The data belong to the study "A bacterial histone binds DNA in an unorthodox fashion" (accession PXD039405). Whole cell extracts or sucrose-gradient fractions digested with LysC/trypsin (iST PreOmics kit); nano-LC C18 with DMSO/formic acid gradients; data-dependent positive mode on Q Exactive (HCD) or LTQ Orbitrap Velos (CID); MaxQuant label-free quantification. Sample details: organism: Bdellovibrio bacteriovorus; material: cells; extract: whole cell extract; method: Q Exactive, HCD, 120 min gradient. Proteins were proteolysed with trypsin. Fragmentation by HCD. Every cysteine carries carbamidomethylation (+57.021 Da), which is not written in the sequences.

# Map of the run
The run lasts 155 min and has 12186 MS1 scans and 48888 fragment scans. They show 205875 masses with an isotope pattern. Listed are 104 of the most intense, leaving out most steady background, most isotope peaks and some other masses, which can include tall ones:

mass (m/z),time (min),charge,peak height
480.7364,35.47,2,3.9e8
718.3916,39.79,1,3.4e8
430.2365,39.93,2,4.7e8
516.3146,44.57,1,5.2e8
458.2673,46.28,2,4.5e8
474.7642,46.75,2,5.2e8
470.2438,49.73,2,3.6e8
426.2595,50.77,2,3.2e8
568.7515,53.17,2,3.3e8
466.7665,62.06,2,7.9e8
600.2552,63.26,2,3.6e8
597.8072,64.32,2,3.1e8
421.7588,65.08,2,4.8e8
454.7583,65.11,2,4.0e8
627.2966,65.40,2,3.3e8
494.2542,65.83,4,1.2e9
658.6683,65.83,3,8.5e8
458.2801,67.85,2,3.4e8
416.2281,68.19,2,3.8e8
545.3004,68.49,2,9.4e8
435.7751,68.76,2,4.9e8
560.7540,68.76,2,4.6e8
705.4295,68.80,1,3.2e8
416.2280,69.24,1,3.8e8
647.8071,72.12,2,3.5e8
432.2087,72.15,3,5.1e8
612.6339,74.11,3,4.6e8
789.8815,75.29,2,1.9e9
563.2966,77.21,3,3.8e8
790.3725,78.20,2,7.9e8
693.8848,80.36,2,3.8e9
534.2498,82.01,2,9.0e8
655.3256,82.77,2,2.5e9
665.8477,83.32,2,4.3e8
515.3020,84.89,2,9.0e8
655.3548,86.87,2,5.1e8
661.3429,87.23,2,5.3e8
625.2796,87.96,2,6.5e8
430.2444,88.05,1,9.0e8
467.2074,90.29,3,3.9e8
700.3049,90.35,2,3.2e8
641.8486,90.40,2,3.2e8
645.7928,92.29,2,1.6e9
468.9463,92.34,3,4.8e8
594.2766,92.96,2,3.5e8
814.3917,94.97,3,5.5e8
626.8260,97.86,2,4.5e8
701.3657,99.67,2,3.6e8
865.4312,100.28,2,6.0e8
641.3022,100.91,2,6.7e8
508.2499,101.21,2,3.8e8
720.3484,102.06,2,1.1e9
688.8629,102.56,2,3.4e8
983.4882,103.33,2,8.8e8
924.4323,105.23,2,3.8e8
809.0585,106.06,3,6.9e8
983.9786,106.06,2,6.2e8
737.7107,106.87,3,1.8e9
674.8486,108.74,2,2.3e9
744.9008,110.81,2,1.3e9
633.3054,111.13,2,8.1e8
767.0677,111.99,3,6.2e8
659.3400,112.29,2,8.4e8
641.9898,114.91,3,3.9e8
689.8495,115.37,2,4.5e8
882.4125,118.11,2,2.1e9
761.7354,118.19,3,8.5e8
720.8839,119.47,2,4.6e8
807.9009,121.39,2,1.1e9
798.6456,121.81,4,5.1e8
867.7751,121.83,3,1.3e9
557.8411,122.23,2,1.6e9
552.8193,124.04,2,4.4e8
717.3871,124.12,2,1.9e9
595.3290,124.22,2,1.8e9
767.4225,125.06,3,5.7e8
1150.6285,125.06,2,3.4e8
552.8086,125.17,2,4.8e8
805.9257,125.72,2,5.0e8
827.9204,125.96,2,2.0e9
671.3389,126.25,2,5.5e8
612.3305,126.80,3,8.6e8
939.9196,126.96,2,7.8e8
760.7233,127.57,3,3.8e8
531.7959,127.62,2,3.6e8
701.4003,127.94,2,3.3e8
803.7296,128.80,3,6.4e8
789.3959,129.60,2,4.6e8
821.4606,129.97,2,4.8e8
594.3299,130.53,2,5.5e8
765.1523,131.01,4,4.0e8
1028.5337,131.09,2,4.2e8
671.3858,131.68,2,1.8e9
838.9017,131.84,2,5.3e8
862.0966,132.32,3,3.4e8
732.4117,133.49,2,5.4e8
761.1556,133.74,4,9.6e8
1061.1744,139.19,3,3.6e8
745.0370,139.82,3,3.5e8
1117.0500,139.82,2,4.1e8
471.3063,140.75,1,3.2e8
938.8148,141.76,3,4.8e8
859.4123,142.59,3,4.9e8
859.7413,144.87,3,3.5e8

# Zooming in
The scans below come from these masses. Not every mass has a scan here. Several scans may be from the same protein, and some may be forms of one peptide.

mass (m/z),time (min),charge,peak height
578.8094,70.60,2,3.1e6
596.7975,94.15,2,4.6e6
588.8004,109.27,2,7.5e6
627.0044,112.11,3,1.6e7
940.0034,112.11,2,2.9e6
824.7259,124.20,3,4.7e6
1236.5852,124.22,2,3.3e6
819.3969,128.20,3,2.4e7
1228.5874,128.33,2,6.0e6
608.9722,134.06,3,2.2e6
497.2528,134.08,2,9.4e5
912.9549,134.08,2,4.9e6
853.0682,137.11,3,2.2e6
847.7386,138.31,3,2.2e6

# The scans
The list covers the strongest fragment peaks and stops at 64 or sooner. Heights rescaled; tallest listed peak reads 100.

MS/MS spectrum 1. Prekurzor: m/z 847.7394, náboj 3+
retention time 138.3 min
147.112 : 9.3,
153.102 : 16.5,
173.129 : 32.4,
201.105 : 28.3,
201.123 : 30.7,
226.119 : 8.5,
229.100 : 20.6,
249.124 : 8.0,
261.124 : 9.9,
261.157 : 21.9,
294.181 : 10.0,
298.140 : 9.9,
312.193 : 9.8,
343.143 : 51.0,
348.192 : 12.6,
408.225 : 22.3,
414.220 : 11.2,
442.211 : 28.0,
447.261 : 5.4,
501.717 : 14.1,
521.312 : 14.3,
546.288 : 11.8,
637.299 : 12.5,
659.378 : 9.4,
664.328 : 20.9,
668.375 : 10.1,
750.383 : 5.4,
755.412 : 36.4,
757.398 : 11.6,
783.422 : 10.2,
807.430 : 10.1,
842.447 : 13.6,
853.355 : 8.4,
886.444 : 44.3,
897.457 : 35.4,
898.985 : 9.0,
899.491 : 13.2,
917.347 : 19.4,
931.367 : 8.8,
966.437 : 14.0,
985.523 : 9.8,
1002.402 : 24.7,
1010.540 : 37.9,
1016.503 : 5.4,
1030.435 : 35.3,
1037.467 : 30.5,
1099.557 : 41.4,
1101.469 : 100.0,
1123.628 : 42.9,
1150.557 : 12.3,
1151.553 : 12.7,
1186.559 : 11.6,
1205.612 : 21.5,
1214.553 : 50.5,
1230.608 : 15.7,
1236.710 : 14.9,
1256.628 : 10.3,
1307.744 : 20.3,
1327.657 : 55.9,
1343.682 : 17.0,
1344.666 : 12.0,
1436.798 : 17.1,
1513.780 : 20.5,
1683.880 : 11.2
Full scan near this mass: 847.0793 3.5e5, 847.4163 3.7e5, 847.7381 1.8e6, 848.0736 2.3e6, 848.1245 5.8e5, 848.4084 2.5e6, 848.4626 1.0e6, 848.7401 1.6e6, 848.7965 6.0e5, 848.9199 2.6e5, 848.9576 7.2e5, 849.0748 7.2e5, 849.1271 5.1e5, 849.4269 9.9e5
Shortlist:
1) VTMGM[+15.9949]HDELAIPMNVMSFLFNK | 55%
2) VTM[+15.9949]GMHDELAIPMNVMSFLFNK | 40%
The doubt is over which residue is modified.
Ion assignments (top candidate): 147.112 [y1], 261.157 [y2], 408.225 [y3], 521.312 [y4], 668.375 [y5], 755.412 [y6], 886.444 [y7], 985.523 [y8], 1099.557 [y9], 1230.608 [y10], 1327.657 [y11], 664.328 [y11^2], 201.123 [b2], 917.347 [b8], 1030.435 [b9], 1101.469 [b10], 1214.553 [b11], 853.355 [b8-CH4SO], 966.437 [b9-CH4SO], 1037.467 [b10-CH4SO], 1150.557 [b11-CH4SO], 173.129 [a2], 1186.559 [a11], 201.105 [int PM-CO], 229.100 [int PM], 343.143 [int PMN], 348.192 [int SFL], 442.211 [int PMNV], 1151.553 [b11-CH4SO+i]

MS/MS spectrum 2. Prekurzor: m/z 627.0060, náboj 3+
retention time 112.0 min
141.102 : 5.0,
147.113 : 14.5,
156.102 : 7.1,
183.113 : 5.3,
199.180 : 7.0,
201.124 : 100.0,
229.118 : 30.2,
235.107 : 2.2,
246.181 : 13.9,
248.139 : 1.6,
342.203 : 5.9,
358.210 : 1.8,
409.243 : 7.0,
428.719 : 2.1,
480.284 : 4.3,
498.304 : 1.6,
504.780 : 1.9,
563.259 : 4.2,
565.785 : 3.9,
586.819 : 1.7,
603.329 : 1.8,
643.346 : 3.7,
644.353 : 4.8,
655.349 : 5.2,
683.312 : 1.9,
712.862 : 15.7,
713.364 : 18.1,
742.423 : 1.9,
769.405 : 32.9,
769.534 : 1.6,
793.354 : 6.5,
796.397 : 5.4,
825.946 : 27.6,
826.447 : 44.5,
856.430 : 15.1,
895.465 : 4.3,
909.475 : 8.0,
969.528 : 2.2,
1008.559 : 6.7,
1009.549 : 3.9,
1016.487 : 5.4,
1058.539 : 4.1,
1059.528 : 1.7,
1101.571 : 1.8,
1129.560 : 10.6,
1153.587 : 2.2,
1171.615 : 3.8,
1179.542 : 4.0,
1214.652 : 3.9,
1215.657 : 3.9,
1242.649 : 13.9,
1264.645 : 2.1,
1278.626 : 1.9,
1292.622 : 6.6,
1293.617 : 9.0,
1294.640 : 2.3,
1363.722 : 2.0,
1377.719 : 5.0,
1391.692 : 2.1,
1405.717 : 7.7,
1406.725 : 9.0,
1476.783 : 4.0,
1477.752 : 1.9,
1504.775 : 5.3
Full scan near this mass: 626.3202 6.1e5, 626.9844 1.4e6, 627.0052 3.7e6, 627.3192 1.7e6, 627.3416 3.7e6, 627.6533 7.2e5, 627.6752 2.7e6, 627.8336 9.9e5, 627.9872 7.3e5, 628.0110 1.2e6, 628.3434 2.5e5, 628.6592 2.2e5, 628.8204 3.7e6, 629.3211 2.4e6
Shortlist:
1) DIIIDRPQADVYAYVK | 99%
Ion assignments: 147.113 [y1], 246.181 [y2], 409.243 [y3], 480.284 [y4], 643.346 [y5], 1153.587 [y10], 655.349 [y11^2], 712.862 [y12^2], 769.405 [y13^2], 825.946 [y14^2], 229.118 [b2], 342.203 [b3], 201.124 [a2], 235.107 [int YA], 498.304 [int IIDR], 713.364 [y12^2+i], 826.447 [y14^2+i]

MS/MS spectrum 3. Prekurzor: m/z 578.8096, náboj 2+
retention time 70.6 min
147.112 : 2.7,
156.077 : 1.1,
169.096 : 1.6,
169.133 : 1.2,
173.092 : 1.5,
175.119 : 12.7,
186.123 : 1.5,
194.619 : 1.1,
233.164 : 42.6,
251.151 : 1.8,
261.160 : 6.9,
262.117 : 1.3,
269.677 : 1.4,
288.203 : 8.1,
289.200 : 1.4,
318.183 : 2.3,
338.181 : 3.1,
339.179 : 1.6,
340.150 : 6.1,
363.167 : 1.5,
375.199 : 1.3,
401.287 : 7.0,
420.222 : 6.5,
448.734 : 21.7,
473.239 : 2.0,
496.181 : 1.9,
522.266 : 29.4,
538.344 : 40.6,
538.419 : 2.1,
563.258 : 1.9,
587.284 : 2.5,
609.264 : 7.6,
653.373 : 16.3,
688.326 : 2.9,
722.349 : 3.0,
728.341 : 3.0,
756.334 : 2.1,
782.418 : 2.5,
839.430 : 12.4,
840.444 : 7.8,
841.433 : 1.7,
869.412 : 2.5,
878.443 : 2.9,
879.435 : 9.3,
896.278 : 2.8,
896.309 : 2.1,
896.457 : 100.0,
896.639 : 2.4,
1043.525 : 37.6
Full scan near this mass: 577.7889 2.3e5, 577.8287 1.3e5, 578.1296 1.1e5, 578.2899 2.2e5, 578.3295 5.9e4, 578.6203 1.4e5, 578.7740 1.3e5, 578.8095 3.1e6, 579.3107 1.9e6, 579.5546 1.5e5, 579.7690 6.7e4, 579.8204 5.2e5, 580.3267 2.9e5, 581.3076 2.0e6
Shortlist:
1) IFGGEDHIIR | 99%
Ion assignments: 175.119 [y1], 288.203 [y2], 401.287 [y3], 538.344 [y4], 653.373 [y5], 782.418 [y6], 839.430 [y7], 420.222 [y7^2], 896.457 [y8], 448.734 [y8^2], 1043.525 [y9], 522.266 [y9^2], 261.160 [b2], 318.183 [b3], 375.199 [b4], 756.334 [b7], 869.412 [b8], 878.443 [y8-H2O], 879.435 [y8-NH3], 233.164 [a2], 728.341 [a7], 251.151 [int HI], 262.117 [int FGG]

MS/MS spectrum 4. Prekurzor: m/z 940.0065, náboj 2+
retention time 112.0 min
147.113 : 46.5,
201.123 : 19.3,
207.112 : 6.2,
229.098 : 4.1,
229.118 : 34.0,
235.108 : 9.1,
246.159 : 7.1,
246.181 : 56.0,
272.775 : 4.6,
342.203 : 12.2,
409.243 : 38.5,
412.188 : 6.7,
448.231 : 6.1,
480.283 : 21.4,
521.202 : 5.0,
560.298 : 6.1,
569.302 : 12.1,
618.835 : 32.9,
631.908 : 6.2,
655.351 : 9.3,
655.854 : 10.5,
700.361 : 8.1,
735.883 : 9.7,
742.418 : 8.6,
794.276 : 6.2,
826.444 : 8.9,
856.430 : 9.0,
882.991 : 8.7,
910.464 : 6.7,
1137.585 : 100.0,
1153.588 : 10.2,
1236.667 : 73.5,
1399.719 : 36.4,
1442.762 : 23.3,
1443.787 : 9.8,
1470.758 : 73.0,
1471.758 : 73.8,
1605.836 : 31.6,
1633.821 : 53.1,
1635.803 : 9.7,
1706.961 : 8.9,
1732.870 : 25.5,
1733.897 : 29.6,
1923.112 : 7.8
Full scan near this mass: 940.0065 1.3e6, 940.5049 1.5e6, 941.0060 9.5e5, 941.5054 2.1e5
The same neutral mass as scan 2, in a different charge state and at about the same time. Recurring here: scan 2's b2, b3, y1, y2, y3, y4, y10 and y11^2.
Shortlist:
1) DIIIDRPQADVYAYVK | 99%
Ion assignments: 147.113 [y1], 246.181 [y2], 409.243 [y3], 480.283 [y4], 742.418 [y6], 1153.588 [y10], 655.351 [y11^2], 229.118 [b2], 342.203 [b3], 1137.585 [b10], 569.302 [b10^2], 1236.667 [b11], 618.835 [b11^2], 1399.719 [b12], 700.361 [b12^2], 1470.758 [b13], 735.883 [b13^2], 1633.821 [b14], 1732.870 [b15], 910.464 [y8-H2O], 560.298 [b10-H2O^2], 201.123 [a2], 1442.762 [a13], 1605.836 [a14], 207.112 [int YA-CO], 235.108 [int YA], 655.854 [y11^2+i], 1471.758 [b13+i]

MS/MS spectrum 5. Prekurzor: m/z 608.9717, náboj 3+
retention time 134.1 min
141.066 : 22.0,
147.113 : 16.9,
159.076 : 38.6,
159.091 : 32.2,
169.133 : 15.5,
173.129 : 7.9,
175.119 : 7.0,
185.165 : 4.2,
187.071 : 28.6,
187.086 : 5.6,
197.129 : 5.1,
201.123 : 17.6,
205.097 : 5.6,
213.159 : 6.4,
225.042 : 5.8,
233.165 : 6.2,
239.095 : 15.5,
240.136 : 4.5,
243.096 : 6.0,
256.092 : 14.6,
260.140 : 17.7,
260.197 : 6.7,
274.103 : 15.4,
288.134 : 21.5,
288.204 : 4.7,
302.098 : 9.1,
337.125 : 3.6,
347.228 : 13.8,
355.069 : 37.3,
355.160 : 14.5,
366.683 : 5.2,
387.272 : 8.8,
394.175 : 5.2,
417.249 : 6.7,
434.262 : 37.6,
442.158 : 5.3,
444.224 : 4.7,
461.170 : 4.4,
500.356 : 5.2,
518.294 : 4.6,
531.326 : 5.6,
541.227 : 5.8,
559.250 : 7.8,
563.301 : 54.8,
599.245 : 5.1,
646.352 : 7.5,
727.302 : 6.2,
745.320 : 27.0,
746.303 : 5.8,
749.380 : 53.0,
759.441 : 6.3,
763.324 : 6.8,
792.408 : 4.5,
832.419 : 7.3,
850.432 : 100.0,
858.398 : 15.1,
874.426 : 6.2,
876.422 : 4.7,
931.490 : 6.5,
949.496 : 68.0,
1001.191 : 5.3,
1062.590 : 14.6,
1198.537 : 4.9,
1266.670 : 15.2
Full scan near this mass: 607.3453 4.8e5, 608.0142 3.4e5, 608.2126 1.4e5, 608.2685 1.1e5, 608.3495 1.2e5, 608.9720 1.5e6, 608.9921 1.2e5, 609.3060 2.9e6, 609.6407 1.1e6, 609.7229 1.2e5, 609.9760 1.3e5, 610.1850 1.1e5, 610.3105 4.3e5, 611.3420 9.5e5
Shortlist:
1) GEDGTVGFIVTWESSLK | 99%
Ion assignments: 147.113 [y1], 260.197 [y2], 347.228 [y3], 434.262 [y4], 563.301 [y5], 749.380 [y6], 850.432 [y7], 949.496 [y8], 1062.590 [y9], 1266.670 [y11], 187.071 [b2], 302.098 [b3], 763.324 [b8], 876.422 [b9], 366.683 [y6-NH3^2], 832.419 [y7-H2O], 931.490 [y8-H2O], 442.158 [b5-H2O], 541.227 [b6-H2O], 745.320 [b8-H2O], 858.398 [b9-H2O], 159.076 [a2], 274.103 [a3], 173.129 [int TV-CO], 185.165 [int IV-CO], 201.123 [int TV], 205.097 [int GF], 213.159 [int IV], 260.140 [int TW-CO], 288.134 [int TW], 417.249 [int VGFI], 159.091 [Imm-W]

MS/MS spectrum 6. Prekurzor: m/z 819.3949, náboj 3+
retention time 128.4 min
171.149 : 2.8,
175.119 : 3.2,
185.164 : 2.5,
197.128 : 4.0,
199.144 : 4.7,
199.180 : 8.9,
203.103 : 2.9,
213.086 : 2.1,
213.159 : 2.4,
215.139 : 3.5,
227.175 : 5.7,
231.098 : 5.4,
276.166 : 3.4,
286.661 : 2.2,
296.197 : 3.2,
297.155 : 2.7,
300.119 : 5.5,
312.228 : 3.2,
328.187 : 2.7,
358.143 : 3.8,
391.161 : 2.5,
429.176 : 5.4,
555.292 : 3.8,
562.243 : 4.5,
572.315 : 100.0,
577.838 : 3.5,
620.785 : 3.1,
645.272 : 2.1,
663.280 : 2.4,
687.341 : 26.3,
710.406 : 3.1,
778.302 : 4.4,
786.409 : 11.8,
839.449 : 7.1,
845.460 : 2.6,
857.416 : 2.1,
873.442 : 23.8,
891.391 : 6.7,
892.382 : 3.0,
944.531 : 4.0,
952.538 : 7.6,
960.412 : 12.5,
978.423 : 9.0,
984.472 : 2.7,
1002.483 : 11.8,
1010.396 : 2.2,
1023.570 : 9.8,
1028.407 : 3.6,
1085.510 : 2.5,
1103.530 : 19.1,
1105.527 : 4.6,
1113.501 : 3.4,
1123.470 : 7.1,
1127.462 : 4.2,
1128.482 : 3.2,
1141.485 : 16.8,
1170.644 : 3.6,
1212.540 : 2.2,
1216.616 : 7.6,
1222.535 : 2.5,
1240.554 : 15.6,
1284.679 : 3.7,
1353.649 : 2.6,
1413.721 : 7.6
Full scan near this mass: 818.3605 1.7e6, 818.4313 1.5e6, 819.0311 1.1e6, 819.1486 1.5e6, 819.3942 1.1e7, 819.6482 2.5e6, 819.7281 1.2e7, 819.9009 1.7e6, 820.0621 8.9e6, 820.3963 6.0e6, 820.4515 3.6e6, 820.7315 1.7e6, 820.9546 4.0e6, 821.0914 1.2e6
Shortlist:
1) IPMEASFDSYVITESVDPAQTR | 99%
Ion assignments: 175.119 [y1], 276.166 [y2], 572.315 [y5], 286.661 [y5^2], 687.341 [y6], 786.409 [y7], 873.442 [y8], 1002.483 [y9], 1103.530 [y10], 1216.616 [y11], 891.391 [b8], 978.423 [b9], 1141.485 [b10], 1240.554 [b11], 1353.649 [b12], 555.292 [y5-NH3], 984.472 [y9-H2O], 960.412 [b9-H2O], 1123.470 [b10-H2O], 1222.535 [b11-H2O], 185.164 [int VI-CO], 197.128 [int IT-H2O], 203.103 [int TE-CO], 213.086 [int DP], 213.159 [int VI], 215.139 [int IT], 231.098 [int TE], 297.155 [int PAQ], 358.143 [int PME], 429.176 [int PMEA], 663.280 [int PMEASF]

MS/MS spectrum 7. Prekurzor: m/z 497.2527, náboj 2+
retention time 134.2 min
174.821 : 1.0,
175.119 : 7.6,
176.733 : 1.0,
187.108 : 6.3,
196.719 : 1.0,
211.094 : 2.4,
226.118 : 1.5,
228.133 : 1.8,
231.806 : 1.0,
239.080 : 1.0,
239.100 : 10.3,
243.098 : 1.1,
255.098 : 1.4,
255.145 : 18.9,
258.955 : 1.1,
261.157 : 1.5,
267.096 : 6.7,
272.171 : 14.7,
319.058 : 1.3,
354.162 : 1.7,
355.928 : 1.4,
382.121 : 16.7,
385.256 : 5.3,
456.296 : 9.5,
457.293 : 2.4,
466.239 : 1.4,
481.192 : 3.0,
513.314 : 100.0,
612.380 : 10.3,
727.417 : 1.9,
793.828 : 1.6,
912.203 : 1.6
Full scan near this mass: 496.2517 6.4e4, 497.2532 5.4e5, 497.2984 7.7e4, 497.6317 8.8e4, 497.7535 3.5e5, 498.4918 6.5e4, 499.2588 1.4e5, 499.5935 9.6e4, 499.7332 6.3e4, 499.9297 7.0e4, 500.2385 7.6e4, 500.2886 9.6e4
Shortlist: unidentified

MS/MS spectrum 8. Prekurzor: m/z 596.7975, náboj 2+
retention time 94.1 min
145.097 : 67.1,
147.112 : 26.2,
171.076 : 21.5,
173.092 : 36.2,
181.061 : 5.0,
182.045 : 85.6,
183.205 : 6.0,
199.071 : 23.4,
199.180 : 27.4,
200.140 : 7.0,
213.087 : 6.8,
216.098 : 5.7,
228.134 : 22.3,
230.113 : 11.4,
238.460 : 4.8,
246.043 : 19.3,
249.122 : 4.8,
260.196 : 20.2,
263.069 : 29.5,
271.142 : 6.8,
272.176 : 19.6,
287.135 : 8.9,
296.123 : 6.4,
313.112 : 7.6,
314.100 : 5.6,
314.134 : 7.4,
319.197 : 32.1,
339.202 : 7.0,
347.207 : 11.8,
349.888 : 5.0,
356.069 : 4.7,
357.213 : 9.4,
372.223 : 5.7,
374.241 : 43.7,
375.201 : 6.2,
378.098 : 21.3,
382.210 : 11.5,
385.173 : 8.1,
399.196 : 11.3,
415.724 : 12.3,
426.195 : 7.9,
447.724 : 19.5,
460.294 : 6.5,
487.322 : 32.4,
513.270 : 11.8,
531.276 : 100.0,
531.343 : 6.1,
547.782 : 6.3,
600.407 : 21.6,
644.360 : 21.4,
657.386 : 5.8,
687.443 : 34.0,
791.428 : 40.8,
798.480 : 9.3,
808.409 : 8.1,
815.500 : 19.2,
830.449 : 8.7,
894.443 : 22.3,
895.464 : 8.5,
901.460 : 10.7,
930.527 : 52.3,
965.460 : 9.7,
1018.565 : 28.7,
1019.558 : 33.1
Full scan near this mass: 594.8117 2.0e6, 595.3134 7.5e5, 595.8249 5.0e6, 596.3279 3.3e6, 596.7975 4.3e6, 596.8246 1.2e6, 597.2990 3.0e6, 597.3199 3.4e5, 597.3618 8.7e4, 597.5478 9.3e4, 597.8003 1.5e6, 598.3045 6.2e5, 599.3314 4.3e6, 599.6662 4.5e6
Shortlist:
1) DM[+15.9949]DQSLINLK | 99%
Ion assignments: 147.112 [y1], 260.196 [y2], 374.241 [y3], 487.322 [y4], 600.407 [y5], 687.443 [y6], 815.500 [y7], 930.527 [y8], 263.069 [b2], 378.098 [b3], 357.213 [y3-NH3], 798.480 [y7-NH3], 199.071 [b2-CH4SO], 314.100 [b3-CH4SO]
Apparently also in the isolation window: TAGGLFIPDTAK (2+), giving 173.092 [b2], 230.113 [b3], 287.135 [b4], 319.197 [y3], 531.276 [y5], 644.360 [y6], 791.428 [y7]

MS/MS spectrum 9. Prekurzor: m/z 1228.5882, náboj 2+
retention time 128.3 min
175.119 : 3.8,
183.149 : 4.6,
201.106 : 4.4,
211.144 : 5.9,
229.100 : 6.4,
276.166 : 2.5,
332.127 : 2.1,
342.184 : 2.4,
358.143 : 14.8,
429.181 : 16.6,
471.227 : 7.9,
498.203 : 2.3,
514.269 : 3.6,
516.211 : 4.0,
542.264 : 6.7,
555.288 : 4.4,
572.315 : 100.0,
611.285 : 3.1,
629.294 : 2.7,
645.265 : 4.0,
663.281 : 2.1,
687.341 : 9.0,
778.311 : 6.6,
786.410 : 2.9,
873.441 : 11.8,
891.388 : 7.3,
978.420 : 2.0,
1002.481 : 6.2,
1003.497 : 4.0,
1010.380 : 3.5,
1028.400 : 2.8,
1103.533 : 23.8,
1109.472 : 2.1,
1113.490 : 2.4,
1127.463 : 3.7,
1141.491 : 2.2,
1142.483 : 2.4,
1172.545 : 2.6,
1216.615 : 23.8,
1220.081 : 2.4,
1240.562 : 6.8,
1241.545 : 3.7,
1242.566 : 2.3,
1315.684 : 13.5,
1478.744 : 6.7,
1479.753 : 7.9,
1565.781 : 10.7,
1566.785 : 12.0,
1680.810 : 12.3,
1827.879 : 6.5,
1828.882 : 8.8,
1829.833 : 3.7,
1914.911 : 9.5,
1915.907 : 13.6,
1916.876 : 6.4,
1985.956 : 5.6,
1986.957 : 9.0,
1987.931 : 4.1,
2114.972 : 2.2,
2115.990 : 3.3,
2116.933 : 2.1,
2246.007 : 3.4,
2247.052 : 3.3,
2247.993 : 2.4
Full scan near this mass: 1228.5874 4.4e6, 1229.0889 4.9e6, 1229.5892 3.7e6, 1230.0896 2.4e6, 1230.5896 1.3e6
The same neutral mass as scan 6, in a different charge state and at about the same time. Recurring here: that scan's y2, y5, y6, y7, y8, y9, y10 and y11.
Shortlist:
1) IPMEASFDSYVITESVDPAQTR | 99%
Ion assignments: 175.119 [y1], 276.166 [y2], 572.315 [y5], 687.341 [y6], 786.410 [y7], 873.441 [y8], 1002.481 [y9], 1103.533 [y10], 1216.615 [y11], 1315.684 [y12], 1478.744 [y13], 1565.781 [y14], 1680.810 [y15], 1827.879 [y16], 1914.911 [y17], 1985.956 [y18], 2114.972 [y19], 2246.007 [y20], 211.144 [b2], 342.184 [b3], 471.227 [b4], 542.264 [b5], 629.294 [b6], 891.388 [b8], 978.420 [b9], 1141.491 [b10], 1240.562 [b11], 555.288 [y5-NH3], 611.285 [b6-H2O], 183.149 [a2], 514.269 [a5], 1113.490 [a10], 1220.081 [p-NH3^2], 201.106 [int PM-CO], 229.100 [int PM], 332.127 [int MEA], 358.143 [int PME], 429.181 [int PMEA], 516.211 [int PMEAS], 663.281 [int PMEASF], 1479.753 [y13+i], 1566.785 [y14+i], 1828.882 [y16+i], 1915.907 [y17+i], 1986.957 [y18+i], 2115.990 [y19+i]

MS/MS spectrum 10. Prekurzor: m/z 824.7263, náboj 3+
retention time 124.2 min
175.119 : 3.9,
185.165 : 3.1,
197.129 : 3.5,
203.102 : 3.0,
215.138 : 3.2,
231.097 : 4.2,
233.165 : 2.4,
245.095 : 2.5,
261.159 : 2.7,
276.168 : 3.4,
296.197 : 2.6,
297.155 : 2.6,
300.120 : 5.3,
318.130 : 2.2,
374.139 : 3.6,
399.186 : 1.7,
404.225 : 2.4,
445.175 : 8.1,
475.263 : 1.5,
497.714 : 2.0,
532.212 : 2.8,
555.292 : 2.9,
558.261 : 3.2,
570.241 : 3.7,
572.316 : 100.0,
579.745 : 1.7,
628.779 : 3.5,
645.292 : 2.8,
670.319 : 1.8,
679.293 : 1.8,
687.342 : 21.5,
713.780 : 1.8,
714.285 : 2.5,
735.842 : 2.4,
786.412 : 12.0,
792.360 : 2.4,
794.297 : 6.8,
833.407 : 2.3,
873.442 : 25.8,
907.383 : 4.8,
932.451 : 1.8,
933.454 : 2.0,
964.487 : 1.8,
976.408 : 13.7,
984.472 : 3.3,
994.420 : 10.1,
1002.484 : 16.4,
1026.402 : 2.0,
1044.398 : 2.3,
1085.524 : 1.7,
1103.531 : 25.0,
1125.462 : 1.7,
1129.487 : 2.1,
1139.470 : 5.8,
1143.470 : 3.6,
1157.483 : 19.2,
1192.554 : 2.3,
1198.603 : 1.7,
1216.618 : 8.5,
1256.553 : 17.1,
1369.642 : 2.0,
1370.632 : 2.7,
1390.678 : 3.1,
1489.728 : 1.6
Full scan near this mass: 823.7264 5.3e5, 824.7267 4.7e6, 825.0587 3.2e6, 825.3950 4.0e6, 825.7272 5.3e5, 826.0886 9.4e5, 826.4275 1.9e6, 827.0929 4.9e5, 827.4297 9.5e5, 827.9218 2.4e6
Against scan 6, the neutral mass is about 15.99 Da heavier. Recurring here: scan 6's y2, y5, y6, y7, y8, y9, y10 and y11. Moved by the same mass: that scan's b8 to 907.383, b9 to 994.420, b10 to 1157.483, b11 to 1256.553, b12 to 1369.642.
Shortlist:
1) IPM[+15.9949]EASFDSYVITESVDPAQTR | 98%
Ion assignments: 175.119 [y1], 276.168 [y2], 404.225 [y3], 475.263 [y4], 572.316 [y5], 687.342 [y6], 786.412 [y7], 873.442 [y8], 1002.484 [y9], 1103.531 [y10], 1216.618 [y11], 558.261 [b5], 645.292 [b6], 792.360 [b7], 907.383 [b8], 994.420 [b9], 1157.483 [b10], 1256.553 [b11], 1369.642 [b12], 555.292 [y5-NH3], 670.319 [y6-NH3], 984.472 [y9-H2O], 1085.524 [y10-H2O], 1198.603 [y11-H2O], 976.408 [b9-H2O], 1139.470 [b10-H2O], 1192.554 [b11-CH4SO], 1129.487 [a10], 197.129 [int IT-H2O], 203.102 [int TE-CO], 215.138 [int IT], 231.097 [int TE], 245.095 [int PM[+15.9949]], 297.155 [int PAQ], 300.120 [int TES-H2O], 318.130 [int TES], 374.139 [int PM[+15.9949]E], 399.186 [int SVDP], 445.175 [int PM[+15.9949]EA]

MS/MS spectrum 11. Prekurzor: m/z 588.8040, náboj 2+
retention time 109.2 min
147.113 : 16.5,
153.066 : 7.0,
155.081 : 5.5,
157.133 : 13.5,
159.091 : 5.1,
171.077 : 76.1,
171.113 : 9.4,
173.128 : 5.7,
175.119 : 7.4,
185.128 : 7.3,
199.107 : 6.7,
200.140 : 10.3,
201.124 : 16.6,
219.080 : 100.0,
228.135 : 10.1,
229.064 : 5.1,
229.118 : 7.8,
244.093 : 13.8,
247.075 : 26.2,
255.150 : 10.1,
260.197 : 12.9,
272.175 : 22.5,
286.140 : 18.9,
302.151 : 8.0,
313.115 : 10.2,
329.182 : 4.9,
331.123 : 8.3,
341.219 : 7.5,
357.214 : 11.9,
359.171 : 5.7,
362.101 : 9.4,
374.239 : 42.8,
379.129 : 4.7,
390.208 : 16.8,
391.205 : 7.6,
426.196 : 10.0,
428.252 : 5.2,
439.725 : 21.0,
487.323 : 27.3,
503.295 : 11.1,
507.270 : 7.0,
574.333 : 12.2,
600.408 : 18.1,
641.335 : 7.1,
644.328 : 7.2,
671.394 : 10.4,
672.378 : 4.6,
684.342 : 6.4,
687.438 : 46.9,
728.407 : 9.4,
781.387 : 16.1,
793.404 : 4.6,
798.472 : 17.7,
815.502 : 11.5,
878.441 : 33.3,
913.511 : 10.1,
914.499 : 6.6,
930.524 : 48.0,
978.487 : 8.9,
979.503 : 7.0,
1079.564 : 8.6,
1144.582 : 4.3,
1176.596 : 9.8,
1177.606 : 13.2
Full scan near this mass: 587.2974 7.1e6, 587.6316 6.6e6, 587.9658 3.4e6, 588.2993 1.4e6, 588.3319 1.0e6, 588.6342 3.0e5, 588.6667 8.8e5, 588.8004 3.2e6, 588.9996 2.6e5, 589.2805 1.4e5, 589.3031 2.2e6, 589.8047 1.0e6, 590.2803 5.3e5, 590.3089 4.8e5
Compared with scan 8, this peptide measures about 15.99 Da lighter. Recurring here: scan 8's y1, y2, y3, y4, y5, y6, y7 and y8. Shifted by that mass: scan 8's b2 to 247.075, b3 to 362.101.
Shortlist:
1) DMDQSLINLK | 90%
Ion assignments: 147.113 [y1], 260.197 [y2], 374.239 [y3], 487.323 [y4], 600.408 [y5], 687.438 [y6], 815.502 [y7], 930.524 [y8], 247.075 [b2], 362.101 [b3], 357.214 [y3-NH3], 798.472 [y7-NH3], 229.064 [b2-H2O], 219.080 [a2], 1176.596 [p], 173.128 [int SL-CO], 200.140 [int IN-CO], 201.124 [int SL], 228.135 [int IN], 244.093 [int DQ], 313.115 [int DQS-H2O], 329.182 [int QSL], 331.123 [int DQS], 341.219 [int LIN], 428.252 [int SLIN], 1177.606 [p+i]

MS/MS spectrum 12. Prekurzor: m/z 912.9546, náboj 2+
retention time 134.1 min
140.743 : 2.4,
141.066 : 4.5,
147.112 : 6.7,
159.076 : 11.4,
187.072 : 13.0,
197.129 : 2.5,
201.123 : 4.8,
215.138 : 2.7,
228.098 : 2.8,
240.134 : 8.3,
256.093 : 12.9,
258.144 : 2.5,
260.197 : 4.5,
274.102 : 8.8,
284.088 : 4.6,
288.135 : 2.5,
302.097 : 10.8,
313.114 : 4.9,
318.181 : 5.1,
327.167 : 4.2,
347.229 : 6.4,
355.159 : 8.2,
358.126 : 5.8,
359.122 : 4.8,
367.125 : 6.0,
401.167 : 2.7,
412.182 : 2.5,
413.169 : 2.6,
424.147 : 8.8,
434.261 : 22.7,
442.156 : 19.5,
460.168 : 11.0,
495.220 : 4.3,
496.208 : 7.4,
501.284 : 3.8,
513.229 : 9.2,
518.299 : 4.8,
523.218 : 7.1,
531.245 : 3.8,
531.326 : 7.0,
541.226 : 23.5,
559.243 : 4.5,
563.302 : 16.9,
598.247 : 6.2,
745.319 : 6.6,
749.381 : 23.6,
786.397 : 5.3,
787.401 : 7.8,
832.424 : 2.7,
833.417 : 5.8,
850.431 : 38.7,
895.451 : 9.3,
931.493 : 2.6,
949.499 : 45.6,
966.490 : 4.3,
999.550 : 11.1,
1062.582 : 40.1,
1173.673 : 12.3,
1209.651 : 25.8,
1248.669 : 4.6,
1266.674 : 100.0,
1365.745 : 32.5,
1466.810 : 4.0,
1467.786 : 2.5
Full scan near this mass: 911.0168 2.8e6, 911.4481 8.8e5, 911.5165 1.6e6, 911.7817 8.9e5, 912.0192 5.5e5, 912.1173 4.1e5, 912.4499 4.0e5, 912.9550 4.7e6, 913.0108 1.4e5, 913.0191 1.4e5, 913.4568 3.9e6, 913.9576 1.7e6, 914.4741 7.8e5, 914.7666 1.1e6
The same neutral mass as scan 5, at another charge and at about the same time. Shared peaks include that scan's y3, y4, y5, y6, y7, y8, y9 and y11.
Shortlist:
1) GEDGTVGFIVTWESSLK | 99%
Ion assignments: 147.112 [y1], 260.197 [y2], 347.229 [y3], 434.261 [y4], 563.302 [y5], 749.381 [y6], 850.431 [y7], 949.499 [y8], 1062.582 [y9], 1209.651 [y10], 1266.674 [y11], 1365.745 [y12], 187.072 [b2], 302.097 [b3], 359.122 [b4], 460.168 [b5], 832.424 [y7-H2O], 931.493 [y8-H2O], 1248.669 [y11-H2O], 284.088 [b3-H2O], 442.156 [b5-H2O], 541.226 [b6-H2O], 598.247 [b7-H2O], 745.319 [b8-H2O], 159.076 [a2], 274.102 [a3], 201.123 [int TV], 240.134 [int GTV-H2O], 258.144 [int GTV], 288.135 [int TW], 318.181 [int GFI]

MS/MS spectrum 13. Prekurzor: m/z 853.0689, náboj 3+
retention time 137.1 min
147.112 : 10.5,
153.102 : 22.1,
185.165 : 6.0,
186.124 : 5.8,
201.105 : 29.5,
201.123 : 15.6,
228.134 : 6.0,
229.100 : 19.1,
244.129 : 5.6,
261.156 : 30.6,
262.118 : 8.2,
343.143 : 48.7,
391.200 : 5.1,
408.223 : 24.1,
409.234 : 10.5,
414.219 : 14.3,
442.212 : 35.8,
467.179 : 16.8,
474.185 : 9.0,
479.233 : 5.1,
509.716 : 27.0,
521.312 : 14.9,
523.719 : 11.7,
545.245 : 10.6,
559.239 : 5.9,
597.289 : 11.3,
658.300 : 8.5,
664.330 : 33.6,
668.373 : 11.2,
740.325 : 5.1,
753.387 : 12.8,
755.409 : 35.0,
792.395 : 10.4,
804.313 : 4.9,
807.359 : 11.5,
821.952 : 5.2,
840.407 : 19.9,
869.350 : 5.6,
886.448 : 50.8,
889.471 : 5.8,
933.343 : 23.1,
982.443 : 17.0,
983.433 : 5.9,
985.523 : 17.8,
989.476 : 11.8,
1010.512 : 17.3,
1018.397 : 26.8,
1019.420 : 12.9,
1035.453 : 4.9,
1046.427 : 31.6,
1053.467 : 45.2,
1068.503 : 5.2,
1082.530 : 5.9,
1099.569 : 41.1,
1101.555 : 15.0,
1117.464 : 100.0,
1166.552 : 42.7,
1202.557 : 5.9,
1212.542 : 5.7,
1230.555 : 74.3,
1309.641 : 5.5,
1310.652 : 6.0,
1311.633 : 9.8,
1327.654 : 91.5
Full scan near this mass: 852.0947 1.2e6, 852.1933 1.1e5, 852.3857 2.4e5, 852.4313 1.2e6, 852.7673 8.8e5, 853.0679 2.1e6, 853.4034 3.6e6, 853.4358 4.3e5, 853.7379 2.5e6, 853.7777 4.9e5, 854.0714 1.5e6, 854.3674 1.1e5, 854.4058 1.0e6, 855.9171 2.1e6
Shortlist:
1) VTM[+15.9949]GM[+15.9949]HDELAIPMNVMSFLFNK | 99%
Ion assignments: 147.112 [y1], 261.156 [y2], 408.223 [y3], 521.312 [y4], 668.373 [y5], 755.409 [y6], 886.448 [y7], 985.523 [y8], 1099.569 [y9], 1327.654 [y11], 664.330 [y11^2], 201.123 [b2], 804.313 [b7], 933.343 [b8], 467.179 [b8^2], 1046.427 [b9], 523.719 [b9^2], 1117.464 [b10], 559.239 [b10^2], 1230.555 [b11], 244.129 [y2-NH3], 391.200 [y3-NH3], 1082.530 [y9-NH3], 1309.641 [y11-H2O], 1310.652 [y11-NH3], 1068.503 [y18-NH3^2], 869.350 [b8-CH4SO], 1053.467 [b10-CH4SO], 1166.552 [b11-CH4SO], 1212.542 [b11-H2O], 1202.557 [a11], 201.105 [int PM-CO], 229.100 [int PM], 262.118 [int FN], 343.143 [int PMN], 442.212 [int PMNV], 479.233 [int MSFL]

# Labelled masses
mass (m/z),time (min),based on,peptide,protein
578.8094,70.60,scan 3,IFGGEDHIIR,Polyketide cyclase (Q6MHA0)
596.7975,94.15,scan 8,DM[+15.9949]DQSLINLK,Polyketide cyclase (Q6MHA0)
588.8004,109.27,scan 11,DMDQSLINLK,Polyketide cyclase (Q6MHA0)
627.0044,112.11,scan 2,DIIIDRPQADVYAYVK,Polyketide cyclase (Q6MHA0)
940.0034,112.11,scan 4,DIIIDRPQADVYAYVK,Polyketide cyclase (Q6MHA0)
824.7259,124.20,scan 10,IPM[+15.9949]EASFDSYVITESVDPAQTR,Polyketide cyclase (Q6MHA0)
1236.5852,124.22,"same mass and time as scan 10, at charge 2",IPM[+15.9949]EASFDSYVITESVDPAQTR,Polyketide cyclase (Q6MHA0)
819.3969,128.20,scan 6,IPMEASFDSYVITESVDPAQTR,Polyketide cyclase (Q6MHA0)
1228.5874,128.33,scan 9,IPMEASFDSYVITESVDPAQTR,Polyketide cyclase (Q6MHA0)
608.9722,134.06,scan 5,GEDGTVGFIVTWESSLK,Polyketide cyclase (Q6MHA0)
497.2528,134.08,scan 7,unknown,-
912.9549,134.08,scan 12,GEDGTVGFIVTWESSLK,Polyketide cyclase (Q6MHA0)
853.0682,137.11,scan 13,VTM[+15.9949]GM[+15.9949]HDELAIPMNVMSFLFNK,Polyketide cyclase (Q6MHA0)
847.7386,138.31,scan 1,VTMGM[+15.9949]HDELAIPMNVMSFLFNK (site uncertain),Polyketide cyclase (Q6MHA0)

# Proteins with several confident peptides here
- Scans 1, 2, 3, 4, 5, 6, 8, 9, 10, 11, 12 and 13: 6 peptides of Polyketide cyclase (Bd3652, Q6MHA0). These scans cover residues 31-46, 70-86 and 112-175 of its 181 residues.